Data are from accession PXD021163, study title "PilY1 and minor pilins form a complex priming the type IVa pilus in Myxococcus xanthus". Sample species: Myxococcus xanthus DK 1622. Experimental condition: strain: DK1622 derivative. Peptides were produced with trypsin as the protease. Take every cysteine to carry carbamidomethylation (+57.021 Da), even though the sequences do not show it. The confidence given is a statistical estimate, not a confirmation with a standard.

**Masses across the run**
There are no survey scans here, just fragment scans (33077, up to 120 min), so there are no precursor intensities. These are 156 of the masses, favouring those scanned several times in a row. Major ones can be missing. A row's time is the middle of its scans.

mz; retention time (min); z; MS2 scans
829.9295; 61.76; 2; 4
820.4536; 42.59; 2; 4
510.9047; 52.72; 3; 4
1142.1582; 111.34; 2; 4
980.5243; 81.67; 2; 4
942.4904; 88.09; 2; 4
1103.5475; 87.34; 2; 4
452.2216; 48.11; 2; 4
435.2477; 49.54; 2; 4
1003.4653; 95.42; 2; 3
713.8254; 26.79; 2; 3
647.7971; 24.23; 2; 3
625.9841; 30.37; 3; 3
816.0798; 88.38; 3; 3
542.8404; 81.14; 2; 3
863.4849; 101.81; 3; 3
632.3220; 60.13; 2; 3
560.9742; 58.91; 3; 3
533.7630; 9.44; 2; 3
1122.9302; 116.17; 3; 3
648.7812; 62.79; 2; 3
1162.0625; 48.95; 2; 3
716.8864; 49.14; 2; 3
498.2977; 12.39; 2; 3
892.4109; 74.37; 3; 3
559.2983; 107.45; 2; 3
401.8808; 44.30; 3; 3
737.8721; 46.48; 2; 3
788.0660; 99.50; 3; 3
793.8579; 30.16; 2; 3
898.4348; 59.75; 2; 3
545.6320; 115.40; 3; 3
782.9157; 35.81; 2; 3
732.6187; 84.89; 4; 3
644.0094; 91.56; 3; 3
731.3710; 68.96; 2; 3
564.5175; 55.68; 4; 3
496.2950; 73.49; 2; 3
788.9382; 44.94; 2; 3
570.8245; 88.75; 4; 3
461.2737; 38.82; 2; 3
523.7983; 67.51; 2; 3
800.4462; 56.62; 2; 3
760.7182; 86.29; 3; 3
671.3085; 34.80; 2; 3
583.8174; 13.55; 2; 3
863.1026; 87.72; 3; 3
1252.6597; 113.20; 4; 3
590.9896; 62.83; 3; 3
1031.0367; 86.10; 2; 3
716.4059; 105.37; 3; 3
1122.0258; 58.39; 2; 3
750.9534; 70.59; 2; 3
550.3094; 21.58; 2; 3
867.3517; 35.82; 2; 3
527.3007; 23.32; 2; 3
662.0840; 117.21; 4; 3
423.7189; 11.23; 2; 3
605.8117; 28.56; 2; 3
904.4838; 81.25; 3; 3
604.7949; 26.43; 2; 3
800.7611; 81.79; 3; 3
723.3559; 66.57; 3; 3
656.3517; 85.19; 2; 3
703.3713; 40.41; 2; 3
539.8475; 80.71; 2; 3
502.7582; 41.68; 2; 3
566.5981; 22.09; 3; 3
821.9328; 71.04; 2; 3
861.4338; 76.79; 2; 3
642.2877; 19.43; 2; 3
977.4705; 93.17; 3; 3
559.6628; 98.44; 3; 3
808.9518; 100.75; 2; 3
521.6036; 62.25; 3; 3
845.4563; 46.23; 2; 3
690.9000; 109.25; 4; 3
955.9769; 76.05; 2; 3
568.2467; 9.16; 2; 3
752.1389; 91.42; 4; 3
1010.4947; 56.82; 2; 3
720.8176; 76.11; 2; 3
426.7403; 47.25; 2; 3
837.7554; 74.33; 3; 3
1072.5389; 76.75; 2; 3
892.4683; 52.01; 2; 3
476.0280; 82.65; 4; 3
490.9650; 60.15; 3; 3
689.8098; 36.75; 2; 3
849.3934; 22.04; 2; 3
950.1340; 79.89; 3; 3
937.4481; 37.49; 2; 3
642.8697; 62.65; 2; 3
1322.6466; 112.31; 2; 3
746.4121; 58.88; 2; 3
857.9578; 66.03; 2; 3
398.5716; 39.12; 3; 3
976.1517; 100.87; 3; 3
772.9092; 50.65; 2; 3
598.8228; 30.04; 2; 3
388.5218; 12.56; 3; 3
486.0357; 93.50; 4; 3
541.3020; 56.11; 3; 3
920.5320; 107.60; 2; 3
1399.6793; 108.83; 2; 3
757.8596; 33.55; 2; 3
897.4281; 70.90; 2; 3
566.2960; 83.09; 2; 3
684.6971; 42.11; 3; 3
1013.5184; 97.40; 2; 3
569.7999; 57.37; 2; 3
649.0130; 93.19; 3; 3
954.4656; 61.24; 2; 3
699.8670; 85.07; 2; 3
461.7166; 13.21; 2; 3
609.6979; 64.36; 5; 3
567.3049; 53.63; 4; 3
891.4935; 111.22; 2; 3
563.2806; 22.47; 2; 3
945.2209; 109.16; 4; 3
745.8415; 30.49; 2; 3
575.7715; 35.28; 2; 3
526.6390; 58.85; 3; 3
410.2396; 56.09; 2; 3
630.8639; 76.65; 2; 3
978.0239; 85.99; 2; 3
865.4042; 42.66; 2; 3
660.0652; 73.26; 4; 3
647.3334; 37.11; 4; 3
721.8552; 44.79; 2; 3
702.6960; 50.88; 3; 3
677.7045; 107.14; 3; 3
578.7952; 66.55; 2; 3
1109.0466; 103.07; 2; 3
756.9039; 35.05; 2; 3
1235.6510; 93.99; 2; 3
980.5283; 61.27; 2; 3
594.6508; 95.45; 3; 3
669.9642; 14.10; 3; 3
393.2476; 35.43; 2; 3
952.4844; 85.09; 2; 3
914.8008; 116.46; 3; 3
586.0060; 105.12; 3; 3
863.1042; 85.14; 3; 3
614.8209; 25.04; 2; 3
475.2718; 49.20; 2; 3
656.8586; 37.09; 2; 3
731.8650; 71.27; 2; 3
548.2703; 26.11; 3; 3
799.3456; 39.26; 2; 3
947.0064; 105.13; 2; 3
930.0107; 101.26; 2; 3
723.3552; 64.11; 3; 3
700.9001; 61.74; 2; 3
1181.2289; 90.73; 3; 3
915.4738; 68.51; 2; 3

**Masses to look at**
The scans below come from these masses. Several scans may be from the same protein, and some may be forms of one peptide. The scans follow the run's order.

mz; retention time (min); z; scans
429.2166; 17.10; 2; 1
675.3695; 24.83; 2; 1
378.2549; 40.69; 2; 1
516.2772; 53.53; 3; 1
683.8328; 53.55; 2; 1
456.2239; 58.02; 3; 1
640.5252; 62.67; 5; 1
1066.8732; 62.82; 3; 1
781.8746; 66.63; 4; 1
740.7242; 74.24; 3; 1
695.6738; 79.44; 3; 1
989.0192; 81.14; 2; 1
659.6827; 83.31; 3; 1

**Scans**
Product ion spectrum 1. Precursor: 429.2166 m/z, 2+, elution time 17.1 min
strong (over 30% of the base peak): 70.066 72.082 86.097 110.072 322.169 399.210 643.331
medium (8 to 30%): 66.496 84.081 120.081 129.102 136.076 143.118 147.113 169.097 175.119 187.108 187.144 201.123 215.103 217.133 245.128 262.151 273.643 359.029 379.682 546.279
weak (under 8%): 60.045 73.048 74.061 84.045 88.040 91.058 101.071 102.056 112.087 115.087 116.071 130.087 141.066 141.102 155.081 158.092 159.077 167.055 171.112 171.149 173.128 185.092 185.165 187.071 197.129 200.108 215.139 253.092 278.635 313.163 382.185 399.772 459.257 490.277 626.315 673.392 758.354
Fragment matches:
| m/z | ion |
|---|---|
| 175.119 | y1 |
| 262.151 | y2 |
| 399.210 | y3 |
| 546.279 | y4 |
| 273.643 | y4++ |
| 643.331 | y5 |
| 322.169 | y5++ |
| 758.354 | y6 |
| 379.682 | y6++ |
| 215.103 | b2 |
| 158.092 | y1-NH3 |
| 382.185 | y3-NH3 |
| 313.163 | y5-H2O++ |
| 187.108 | a2 |
| 217.133 | internal PF-CO |
| 245.128 | internal PF |
| 60.045 | imm(S) |
| 70.066 | imm(P) |
| 72.082 | imm(V) |
| 88.040 | imm(D) |
| 110.072 | imm(H) |
| 112.087 | imm(R-NH3) |
| 120.081 | imm(F) |
Assignment: VDPFHSR
Reliability: 99%
Competing matches: none close

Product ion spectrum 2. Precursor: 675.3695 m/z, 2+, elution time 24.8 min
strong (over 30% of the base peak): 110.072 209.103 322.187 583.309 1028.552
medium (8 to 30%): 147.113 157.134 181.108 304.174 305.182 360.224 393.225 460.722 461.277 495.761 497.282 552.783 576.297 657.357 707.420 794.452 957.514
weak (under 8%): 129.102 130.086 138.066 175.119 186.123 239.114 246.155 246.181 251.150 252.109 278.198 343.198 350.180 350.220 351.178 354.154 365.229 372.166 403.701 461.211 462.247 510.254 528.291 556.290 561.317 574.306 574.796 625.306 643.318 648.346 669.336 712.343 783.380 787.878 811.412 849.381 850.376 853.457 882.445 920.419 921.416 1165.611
Fragment matches:
| m/z | ion |
|---|---|
| 147.113 | y1 |
| 246.181 | y2 |
| 360.224 | y3 |
| 497.282 | y4 |
| 707.420 | y6 |
| 794.452 | y7 |
| 957.514 | y8 |
| 1028.552 | y9 |
| 1165.611 | y10 |
| 583.309 | y10++ |
| 322.187 | b3 |
| 393.225 | b4 |
| 556.290 | b5 |
| 643.318 | b6 |
| 853.457 | b8 |
| 495.761 | b9++ |
| 552.783 | b10++ |
| 129.102 | y1-H2O |
| 130.086 | y1-NH3 |
| 343.198 | y3-NH3 |
| 574.306 | y10-H2O++ |
| 574.796 | y10-NH3++ |
| 304.174 | b3-H2O |
| 625.306 | b6-H2O |
| 157.134 | a2 |
| 365.229 | a4 |
| 528.291 | a5 |
| 181.108 | internal HA-CO |
| 209.103 | internal HA |
| 251.150 | internal LH |
| 252.109 | internal HN |
| 351.178 | internal HNV |
| 372.166 | internal HAY |
| 462.247 | internal PLHN |
| 561.317 | internal PLHNV |
| 110.072 | imm(H) |
Assignment: ALHAYSPLHNVK
Reliability: 99%
Competing matches: none close

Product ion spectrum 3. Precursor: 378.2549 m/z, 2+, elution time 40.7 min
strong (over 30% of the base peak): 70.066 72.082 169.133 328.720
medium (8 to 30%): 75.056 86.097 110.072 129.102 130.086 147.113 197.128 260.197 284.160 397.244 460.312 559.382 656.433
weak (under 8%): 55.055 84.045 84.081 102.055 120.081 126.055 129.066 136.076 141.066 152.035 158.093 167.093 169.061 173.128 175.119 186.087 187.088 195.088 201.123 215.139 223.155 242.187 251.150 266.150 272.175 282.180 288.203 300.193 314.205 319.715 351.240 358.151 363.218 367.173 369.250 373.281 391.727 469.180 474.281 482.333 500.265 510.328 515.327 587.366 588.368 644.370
Fragment matches:
| m/z | ion |
|---|---|
| 147.113 | y1 |
| 260.197 | y2 |
| 373.281 | y3 |
| 460.312 | y4 |
| 559.382 | y5 |
| 656.433 | y6 |
| 328.720 | y6++ |
| 197.128 | b2 |
| 129.102 | y1-H2O |
| 130.086 | y1-NH3 |
| 242.187 | y2-H2O |
| 319.715 | y6-H2O++ |
| 169.133 | a2 |
| 369.250 | precursor-H2O++ |
| 173.128 | internal SI-CO |
| 201.123 | internal SI |
| 266.150 | internal PVS-H2O |
| 282.180 | internal VSI-H2O |
| 284.160 | internal PVS |
| 300.193 | internal VSI |
| 314.205 | internal SIL |
| 397.244 | internal PVSI |
| 510.328 | internal PVSIL |
| 70.066 | imm(P) |
| 72.082 | imm(V) |
| 84.081 | imm(K-NH3) |
| 86.097 | imm(L/I) |
Assignment: VPVSILK
Reliability: 98%
Competing matches: none close

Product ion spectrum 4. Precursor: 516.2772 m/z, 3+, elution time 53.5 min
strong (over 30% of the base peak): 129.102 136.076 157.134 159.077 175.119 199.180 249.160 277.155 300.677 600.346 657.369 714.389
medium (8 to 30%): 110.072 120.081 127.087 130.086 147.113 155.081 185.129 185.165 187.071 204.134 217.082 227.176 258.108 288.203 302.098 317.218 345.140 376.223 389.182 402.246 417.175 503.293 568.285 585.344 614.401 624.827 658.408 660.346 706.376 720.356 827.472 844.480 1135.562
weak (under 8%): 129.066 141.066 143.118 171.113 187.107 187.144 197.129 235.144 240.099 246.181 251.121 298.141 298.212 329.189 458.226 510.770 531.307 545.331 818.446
Fragment matches:
| m/z | ion |
|---|---|
| 175.119 | y1 |
| 288.203 | y2 |
| 503.293 | y4 |
| 600.346 | y5 |
| 300.677 | y5++ |
| 657.369 | y6 |
| 329.189 | y6++ |
| 714.389 | y7 |
| 827.472 | y8 |
| 277.155 | b2 |
| 376.223 | b3 |
| 720.356 | b6 |
| 249.160 | a2 |
| 345.140 | internal SEQ |
| 458.226 | internal SEQL |
| 136.076 | imm(Y) |
Assignment: LYVSEQLGGPSQLR
Reliability: 99%
Competing matches: none close

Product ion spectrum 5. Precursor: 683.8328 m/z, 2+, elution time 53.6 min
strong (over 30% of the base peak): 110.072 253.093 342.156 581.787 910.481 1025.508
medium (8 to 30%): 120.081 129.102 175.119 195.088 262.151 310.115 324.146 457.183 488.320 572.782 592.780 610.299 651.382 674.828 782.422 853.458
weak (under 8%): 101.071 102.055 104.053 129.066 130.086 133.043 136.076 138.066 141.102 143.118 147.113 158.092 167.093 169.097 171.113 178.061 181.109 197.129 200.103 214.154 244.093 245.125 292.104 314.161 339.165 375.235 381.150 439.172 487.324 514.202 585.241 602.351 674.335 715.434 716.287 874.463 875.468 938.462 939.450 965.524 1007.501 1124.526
Fragment matches:
| m/z | ion |
|---|---|
| 175.119 | y1 |
| 262.151 | y2 |
| 375.235 | y3 |
| 488.320 | y4 |
| 651.382 | y5 |
| 782.422 | y6 |
| 853.458 | y7 |
| 910.481 | y8 |
| 1025.508 | y9 |
| 581.787 | y10++ |
| 610.299 | y11++ |
| 342.156 | b3 |
| 457.183 | b4 |
| 514.202 | b5 |
| 585.241 | b6 |
| 716.287 | b7 |
| 158.092 | y1-NH3 |
| 245.125 | y2-NH3 |
| 1007.501 | y9-H2O |
| 572.782 | y10-H2O++ |
| 324.146 | b3-H2O |
| 439.172 | b4-H2O |
| 314.161 | a3 |
| 674.828 | precursor-H2O++ |
| 101.071 | internal GA-CO |
| 129.066 | internal GA |
| 167.093 | internal GH-CO |
| 195.088 | internal GH |
| 244.093 | internal DGA |
| 253.093 | internal HD |
| 310.115 | internal GHD |
| 381.150 | internal HDGA |
| 104.053 | imm(M) |
| 110.072 | imm(H) |
| 120.081 | imm(F) |
| 136.076 | imm(Y) |
Assignment: FGHDGAMYLLSR
Reliability: 99%
Competing matches: none close

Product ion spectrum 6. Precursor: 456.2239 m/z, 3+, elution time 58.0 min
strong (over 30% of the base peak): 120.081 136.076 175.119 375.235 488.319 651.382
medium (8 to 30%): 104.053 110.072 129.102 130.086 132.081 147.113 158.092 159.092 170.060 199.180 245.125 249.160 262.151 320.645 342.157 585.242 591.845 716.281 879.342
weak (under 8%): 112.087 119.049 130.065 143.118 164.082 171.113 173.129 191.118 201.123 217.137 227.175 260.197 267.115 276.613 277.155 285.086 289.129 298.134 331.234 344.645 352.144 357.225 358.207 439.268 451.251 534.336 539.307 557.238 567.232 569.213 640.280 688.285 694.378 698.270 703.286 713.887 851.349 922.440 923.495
Same neutral mass as scan 5, in a different charge state, but 4 min later. Recurring here: scan 5's b3, b6, b7, y1, y2, y3, y4 and y5.
Fragment matches:
| m/z | ion |
|---|---|
| 175.119 | y1 |
| 262.151 | y2 |
| 375.235 | y3 |
| 488.319 | y4 |
| 651.382 | y5 |
| 342.157 | b3 |
| 585.242 | b6 |
| 716.281 | b7 |
| 879.342 | b8 |
| 158.092 | y1-NH3 |
| 245.125 | y2-NH3 |
| 357.225 | y3-H2O |
| 358.207 | y3-NH3 |
| 567.232 | b6-H2O |
| 698.270 | b7-H2O |
| 688.285 | a7 |
| 851.349 | a8 |
| 173.129 | internal LS-CO |
| 199.180 | internal LL-CO |
| 201.123 | internal LS |
| 227.175 | internal LL |
| 249.160 | internal YL-CO |
| 277.155 | internal YL |
| 104.053 | imm(M) |
| 110.072 | imm(H) |
| 112.087 | imm(R-NH3) |
| 120.081 | imm(F) |
| 136.076 | imm(Y) |
Assignment: FGHDGAMYLLSR
Reliability: 99%
Competing matches: none close

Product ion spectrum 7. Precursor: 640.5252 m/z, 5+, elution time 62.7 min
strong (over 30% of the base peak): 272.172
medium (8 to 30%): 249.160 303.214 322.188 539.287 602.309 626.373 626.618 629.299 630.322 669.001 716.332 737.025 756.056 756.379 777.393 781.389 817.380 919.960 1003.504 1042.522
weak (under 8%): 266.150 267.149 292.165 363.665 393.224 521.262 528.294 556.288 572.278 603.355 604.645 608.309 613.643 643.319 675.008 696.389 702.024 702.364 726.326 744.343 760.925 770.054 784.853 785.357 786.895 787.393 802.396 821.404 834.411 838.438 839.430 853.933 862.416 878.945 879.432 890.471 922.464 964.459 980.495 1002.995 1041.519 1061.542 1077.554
Against scan 2, this peptide measures about 1848.87 Da heavier. Recurring here: that scan's b3, b4, b5 and b6.
Fragment matches:
| m/z | ion |
|---|---|
| 272.172 | y2 |
| 572.278 | y5 |
| 629.299 | y6 |
| 716.332 | y7 |
| 817.380 | y8 |
| 964.459 | y9 |
| 737.025 | y21+++ |
| 322.188 | b3 |
| 393.224 | b4 |
| 556.288 | b5 |
| 643.319 | b6 |
| 602.309 | b11++ |
| 838.438 | b16++ |
| 919.960 | b17++ |
| 613.643 | b17+++ |
| 675.008 | b19+++ |
| 1061.542 | b20++ |
| 1002.995 | b19-H2O++ |
| 1003.504 | b19-NH3++ |
| 528.294 | a5 |
Assignment: ALHAYSPLHNVKDGTAYPSVLFTSGANDPR
Reliability: 99%
Competing matches: none close

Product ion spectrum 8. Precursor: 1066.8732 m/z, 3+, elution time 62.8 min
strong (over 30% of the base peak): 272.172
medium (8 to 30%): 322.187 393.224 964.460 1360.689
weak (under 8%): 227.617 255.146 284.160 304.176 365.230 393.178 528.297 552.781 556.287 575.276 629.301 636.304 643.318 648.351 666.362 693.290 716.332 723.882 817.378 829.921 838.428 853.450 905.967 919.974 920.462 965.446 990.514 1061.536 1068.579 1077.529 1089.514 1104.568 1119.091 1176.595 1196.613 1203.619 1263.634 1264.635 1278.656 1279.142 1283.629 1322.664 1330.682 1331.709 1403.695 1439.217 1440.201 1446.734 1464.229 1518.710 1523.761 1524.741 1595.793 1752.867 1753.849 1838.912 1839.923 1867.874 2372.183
Same neutral mass as scan 7, in a different charge state and at about the same time. Shared peaks include that scan's b16++, b17++, b20++, y2, y6, y7, y8 and y9.
Fragment matches:
| m/z | ion |
|---|---|
| 272.172 | y2 |
| 629.301 | y6 |
| 716.332 | y7 |
| 817.378 | y8 |
| 964.460 | y9 |
| 1077.529 | y10 |
| 1176.595 | y11 |
| 1263.634 | y12 |
| 1360.689 | y13 |
| 1523.761 | y14 |
| 1752.867 | y17 |
| 1867.874 | y18 |
| 1278.656 | y24++ |
| 1403.695 | y26++ |
| 1439.217 | y27++ |
| 322.187 | b3 |
| 393.224 | b4 |
| 556.287 | b5 |
| 643.318 | b6 |
| 853.450 | b8 |
| 990.514 | b9 |
| 1104.568 | b10 |
| 552.781 | b10++ |
| 1203.619 | b11 |
| 1331.709 | b12 |
| 666.362 | b12++ |
| 1446.734 | b13 |
| 723.882 | b13++ |
| 838.428 | b16++ |
| 1838.912 | b17 |
| 919.974 | b17++ |
| 1061.536 | b20++ |
| 1464.229 | b28++ |
| 255.146 | y2-NH3 |
| 304.176 | b3-H2O |
| 829.921 | b16-NH3++ |
| 365.230 | a4 |
| 284.160 | internal PSV |
| 393.178 | internal GTAY |
| 1264.635 | y12 M+1 |
| 1839.923 | b17 M+1 |
Assignment: ALHAYSPLHNVKDGTAYPSVLFTSGANDPR
Reliability: 99%
Competing matches: none close

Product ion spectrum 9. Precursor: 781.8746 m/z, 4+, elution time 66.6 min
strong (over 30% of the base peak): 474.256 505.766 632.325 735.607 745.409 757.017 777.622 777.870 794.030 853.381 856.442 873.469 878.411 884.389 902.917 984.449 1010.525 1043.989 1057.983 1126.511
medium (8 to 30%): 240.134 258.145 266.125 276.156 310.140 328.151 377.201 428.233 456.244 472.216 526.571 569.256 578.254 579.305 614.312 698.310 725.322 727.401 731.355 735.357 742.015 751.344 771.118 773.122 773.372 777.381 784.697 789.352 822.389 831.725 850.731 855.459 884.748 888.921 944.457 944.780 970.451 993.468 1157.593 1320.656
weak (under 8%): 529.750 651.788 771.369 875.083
Fragment matches:
| m/z | ion |
|---|---|
| 276.156 | y2 |
| 377.201 | y3 |
| 474.256 | y4 |
| 632.325 | y6 |
| 745.409 | y7 |
| 873.469 | y8 |
| 1010.525 | y9 |
| 505.766 | y9++ |
| 1157.593 | y10 |
| 579.305 | y10++ |
| 1320.656 | y11 |
| 735.357 | y24++++ |
| 472.216 | b4 |
| 698.310 | b6 |
| 578.254 | b10++ |
| 651.788 | b11++ |
| 725.322 | b12++ |
| 789.352 | b13++ |
| 526.571 | b13+++ |
| 853.381 | b14++ |
| 569.256 | b14+++ |
| 902.917 | b15++ |
| 984.449 | b16++ |
| 1057.983 | b17++ |
| 1126.511 | b18++ |
| 751.344 | b18+++ |
| 794.030 | b19+++ |
| 831.725 | b20+++ |
| 850.731 | b21+++ |
| 993.468 | b25+++ |
| 258.145 | y2-H2O |
| 456.244 | y4-H2O |
| 614.312 | y6-H2O |
| 727.401 | y7-H2O |
| 855.459 | y8-H2O |
| 856.442 | y8-NH3 |
| 428.233 | y8-H2O++ |
| 777.622 | precursor-NH3++++ |
| 266.125 | internal HQ |
| 310.140 | internal PTE-H2O |
| 328.151 | internal PTE |
| 735.607 | y24++++ M+1 |
| 777.870 | precursor-NH3++++ M+1 |
Assignment: GEERPEADRDFFQQVYFHQLGTPTEK
Reliability: 99%
Competing matches: none close

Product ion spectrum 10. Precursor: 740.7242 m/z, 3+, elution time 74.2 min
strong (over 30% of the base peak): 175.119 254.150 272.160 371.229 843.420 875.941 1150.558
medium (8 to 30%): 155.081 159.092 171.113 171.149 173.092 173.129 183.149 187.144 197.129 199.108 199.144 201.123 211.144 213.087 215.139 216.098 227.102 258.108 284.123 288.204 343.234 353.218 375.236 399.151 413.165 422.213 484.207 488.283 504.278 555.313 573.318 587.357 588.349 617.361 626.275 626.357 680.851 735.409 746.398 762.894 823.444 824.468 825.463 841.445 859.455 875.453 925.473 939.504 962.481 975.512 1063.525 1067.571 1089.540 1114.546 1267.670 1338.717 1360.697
Fragment matches:
| m/z | ion |
|---|---|
| 175.119 | y1 |
| 588.349 | y5 |
| 735.409 | y6 |
| 939.504 | y8 |
| 1067.571 | y9 |
| 1267.670 | y11 |
| 1338.717 | y12 |
| 762.894 | y14++ |
| 875.941 | y16++ |
| 925.473 | y17++ |
| 173.092 | b2 |
| 272.160 | b3 |
| 371.229 | b4 |
| 155.081 | b2-H2O |
| 254.150 | b3-H2O |
| 353.218 | b4-H2O |
| 343.234 | a4 |
| 258.108 | internal GEA |
| 284.123 | internal PEG |
| 413.165 | internal PEGE |
| 484.207 | internal PEGEA |
Assignment: ATVVVPEGEASIQGFFPTKSR
Reliability: 99%
Competing matches: none close
Probable second peptide in the scan: LTGTSLASQPLSTSEELESLR [z=3] - b2 215.139, y2 288.204, y3 375.236, y4 504.278, y5 617.361, b9 859.455, y8 962.481, y9 1063.525, y10 1150.558, y12 1360.697

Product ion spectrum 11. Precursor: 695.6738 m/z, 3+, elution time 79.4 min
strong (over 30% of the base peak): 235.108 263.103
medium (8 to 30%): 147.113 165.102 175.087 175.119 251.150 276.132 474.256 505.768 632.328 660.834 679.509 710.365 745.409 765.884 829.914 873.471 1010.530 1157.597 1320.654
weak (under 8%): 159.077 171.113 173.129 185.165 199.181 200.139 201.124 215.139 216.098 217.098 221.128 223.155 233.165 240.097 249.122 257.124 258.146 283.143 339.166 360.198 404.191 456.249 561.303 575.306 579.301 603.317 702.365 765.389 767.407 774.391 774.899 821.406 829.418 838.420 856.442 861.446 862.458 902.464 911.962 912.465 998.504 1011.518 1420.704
Against scan 9, this peptide measures about 1039.47 Da lighter. Recurring here: that scan's y6, y7, y8, y9, y9++, y10, y10++ and y11.
Fragment matches:
| m/z | ion |
|---|---|
| 147.113 | y1 |
| 474.256 | y4 |
| 575.306 | y5 |
| 632.328 | y6 |
| 745.409 | y7 |
| 873.471 | y8 |
| 1010.530 | y9 |
| 505.768 | y9++ |
| 1157.597 | y10 |
| 579.301 | y10++ |
| 1320.654 | y11 |
| 660.834 | y11++ |
| 710.365 | y12++ |
| 774.391 | y13++ |
| 838.420 | y14++ |
| 911.962 | y15++ |
| 263.103 | b2 |
| 258.146 | y2-H2O |
| 456.249 | y4-H2O |
| 856.442 | y8-NH3 |
| 765.389 | y13-H2O++ |
| 765.884 | y13-NH3++ |
| 829.418 | y14-H2O++ |
| 829.914 | y14-NH3++ |
| 235.108 | a2 |
| 159.077 | internal GT |
| 171.113 | internal LG |
| 257.124 | internal QQ |
| 276.132 | internal FQ |
| 404.191 | internal FQQ |
| 774.899 | y13++ M+1 |
| 912.465 | y15++ M+1 |
Assignment: DFFQQVYFHQLGTPTEK
Reliability: 99%
Competing matches: none close

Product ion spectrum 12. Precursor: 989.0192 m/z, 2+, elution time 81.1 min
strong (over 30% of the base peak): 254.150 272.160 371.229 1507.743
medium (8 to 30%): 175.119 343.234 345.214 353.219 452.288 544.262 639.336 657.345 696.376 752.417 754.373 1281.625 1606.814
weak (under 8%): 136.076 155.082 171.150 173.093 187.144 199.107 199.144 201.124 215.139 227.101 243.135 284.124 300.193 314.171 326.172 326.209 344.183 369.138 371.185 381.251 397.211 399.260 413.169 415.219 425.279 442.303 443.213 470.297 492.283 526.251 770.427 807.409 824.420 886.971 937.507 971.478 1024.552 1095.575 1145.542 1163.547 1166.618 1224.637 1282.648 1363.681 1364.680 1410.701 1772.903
Against scan 10, the neutral mass is about 243.13 Da lighter. Shared peaks include scan 10's b2, b3 and b4. Shifted by that mass: scan 10's y5 to 345.214 (y3 here), y6 to 492.283 (y4 here), y8 to 696.376 (y6 here), y11 to 1024.552 (y9 here), y12 to 1095.575 (y10 here).
Fragment matches:
| m/z | ion |
|---|---|
| 345.214 | y3 |
| 492.283 | y4 |
| 696.376 | y6 |
| 824.420 | y7 |
| 937.507 | y8 |
| 1024.552 | y9 |
| 1095.575 | y10 |
| 1224.637 | y11 |
| 1281.625 | y12 |
| 1410.701 | y13 |
| 1507.743 | y14 |
| 754.373 | y14++ |
| 1606.814 | y15 |
| 173.093 | b2 |
| 272.160 | b3 |
| 371.229 | b4 |
| 470.297 | b5 |
| 807.409 | y7-NH3 |
| 155.082 | b2-H2O |
| 254.150 | b3-H2O |
| 353.219 | b4-H2O |
| 452.288 | b5-H2O |
| 343.234 | a4 |
| 442.303 | a5 |
| 171.150 | internal VV-CO |
| 199.107 | internal PT |
| 199.144 | internal VV |
| 201.124 | internal TV |
| 227.101 | internal PE |
| 284.124 | internal PEG |
| 300.193 | internal TVV |
| 326.172 | internal VPE |
| 399.260 | internal TVVV |
| 413.169 | internal PEGE |
Assignment: ATVVVPEGEASIQGFFPTK
Reliability: 99%
Competing matches: none close

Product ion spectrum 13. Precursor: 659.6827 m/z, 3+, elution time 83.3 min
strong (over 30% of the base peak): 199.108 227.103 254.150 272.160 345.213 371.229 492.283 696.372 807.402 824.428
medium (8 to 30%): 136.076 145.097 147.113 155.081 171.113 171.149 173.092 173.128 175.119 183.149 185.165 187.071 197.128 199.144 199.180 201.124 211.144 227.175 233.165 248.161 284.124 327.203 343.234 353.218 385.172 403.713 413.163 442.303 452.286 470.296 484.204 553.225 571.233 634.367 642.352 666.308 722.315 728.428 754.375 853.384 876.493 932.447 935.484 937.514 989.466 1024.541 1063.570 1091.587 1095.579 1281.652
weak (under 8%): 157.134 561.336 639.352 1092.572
The same neutral mass as scan 12, at another charge, but 2 min later. Shared peaks include scan 12's y3, y4, y6, y7, y8, y9, y10 and y14++.
Fragment matches:
| m/z | ion |
|---|---|
| 147.113 | y1 |
| 248.161 | y2 |
| 345.213 | y3 |
| 492.283 | y4 |
| 639.352 | y5 |
| 696.372 | y6 |
| 824.428 | y7 |
| 937.514 | y8 |
| 1024.541 | y9 |
| 1095.579 | y10 |
| 754.375 | y14++ |
| 173.092 | b2 |
| 272.160 | b3 |
| 371.229 | b4 |
| 470.296 | b5 |
| 327.203 | y3-H2O |
| 807.402 | y7-NH3 |
| 403.713 | y7-H2O++ |
| 155.081 | b2-H2O |
| 254.150 | b3-H2O |
| 353.218 | b4-H2O |
| 452.286 | b5-H2O |
| 935.484 | b10-H2O |
| 145.097 | a2 |
| 343.234 | a4 |
| 442.303 | a5 |
| 171.113 | internal PT-CO |
| 171.149 | internal VV-CO |
| 173.128 | internal TV-CO |
| 187.071 | internal EG |
| 197.128 | internal VP |
| 199.108 | internal PT |
| 199.144 | internal VV |
| 201.124 | internal TV |
| 227.103 | internal PE |
| 284.124 | internal PEG |
| 413.163 | internal PEGE |
| 484.204 | internal PEGEA |
| 571.233 | internal PEGEAS |
Assignment: ATVVVPEGEASIQGFFPTK
Reliability: 99%
Competing matches: none close

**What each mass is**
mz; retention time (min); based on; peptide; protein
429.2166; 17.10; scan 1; VDPFHSR; prolyl oligopeptidase (Q1D7P1)
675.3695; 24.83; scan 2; ALHAYSPLHNVK; prolyl oligopeptidase (Q1D7P1)
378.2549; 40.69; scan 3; VPVSILK; prolyl oligopeptidase (Q1D7P1)
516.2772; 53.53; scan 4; LYVSEQLGGPSQLR; prolyl oligopeptidase (Q1D7P1)
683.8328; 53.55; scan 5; FGHDGAMYLLSR; prolyl oligopeptidase (Q1D7P1)
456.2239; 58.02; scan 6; FGHDGAMYLLSR; prolyl oligopeptidase (Q1D7P1)
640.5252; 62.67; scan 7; ALHAYSPLHNVKDGTAYPSVLFTSGANDPR; prolyl oligopeptidase (Q1D7P1)
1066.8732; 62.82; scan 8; ALHAYSPLHNVKDGTAYPSVLFTSGANDPR; prolyl oligopeptidase (Q1D7P1)
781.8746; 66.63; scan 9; GEERPEADRDFFQQVYFHQLGTPTEK; prolyl oligopeptidase (Q1D7P1)
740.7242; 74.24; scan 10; ATVVVPEGEASIQGFFPTKSR; prolyl oligopeptidase (Q1D7P1)
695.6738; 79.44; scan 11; DFFQQVYFHQLGTPTEK; prolyl oligopeptidase (Q1D7P1)
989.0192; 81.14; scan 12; ATVVVPEGEASIQGFFPTK; prolyl oligopeptidase (Q1D7P1)
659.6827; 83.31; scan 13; ATVVVPEGEASIQGFFPTK; prolyl oligopeptidase (Q1D7P1)

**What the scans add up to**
- Scans 1, 2, 3, 4, 5, 6, 7, 8, 9, 10, 11, 12 and 13: 10 peptides of prolyl oligopeptidase (MXAN_3129, Q1D7P1). These scans cover residues 233-258, 322-333, 354-388, 473-479 and 632-668 of its 735 residues.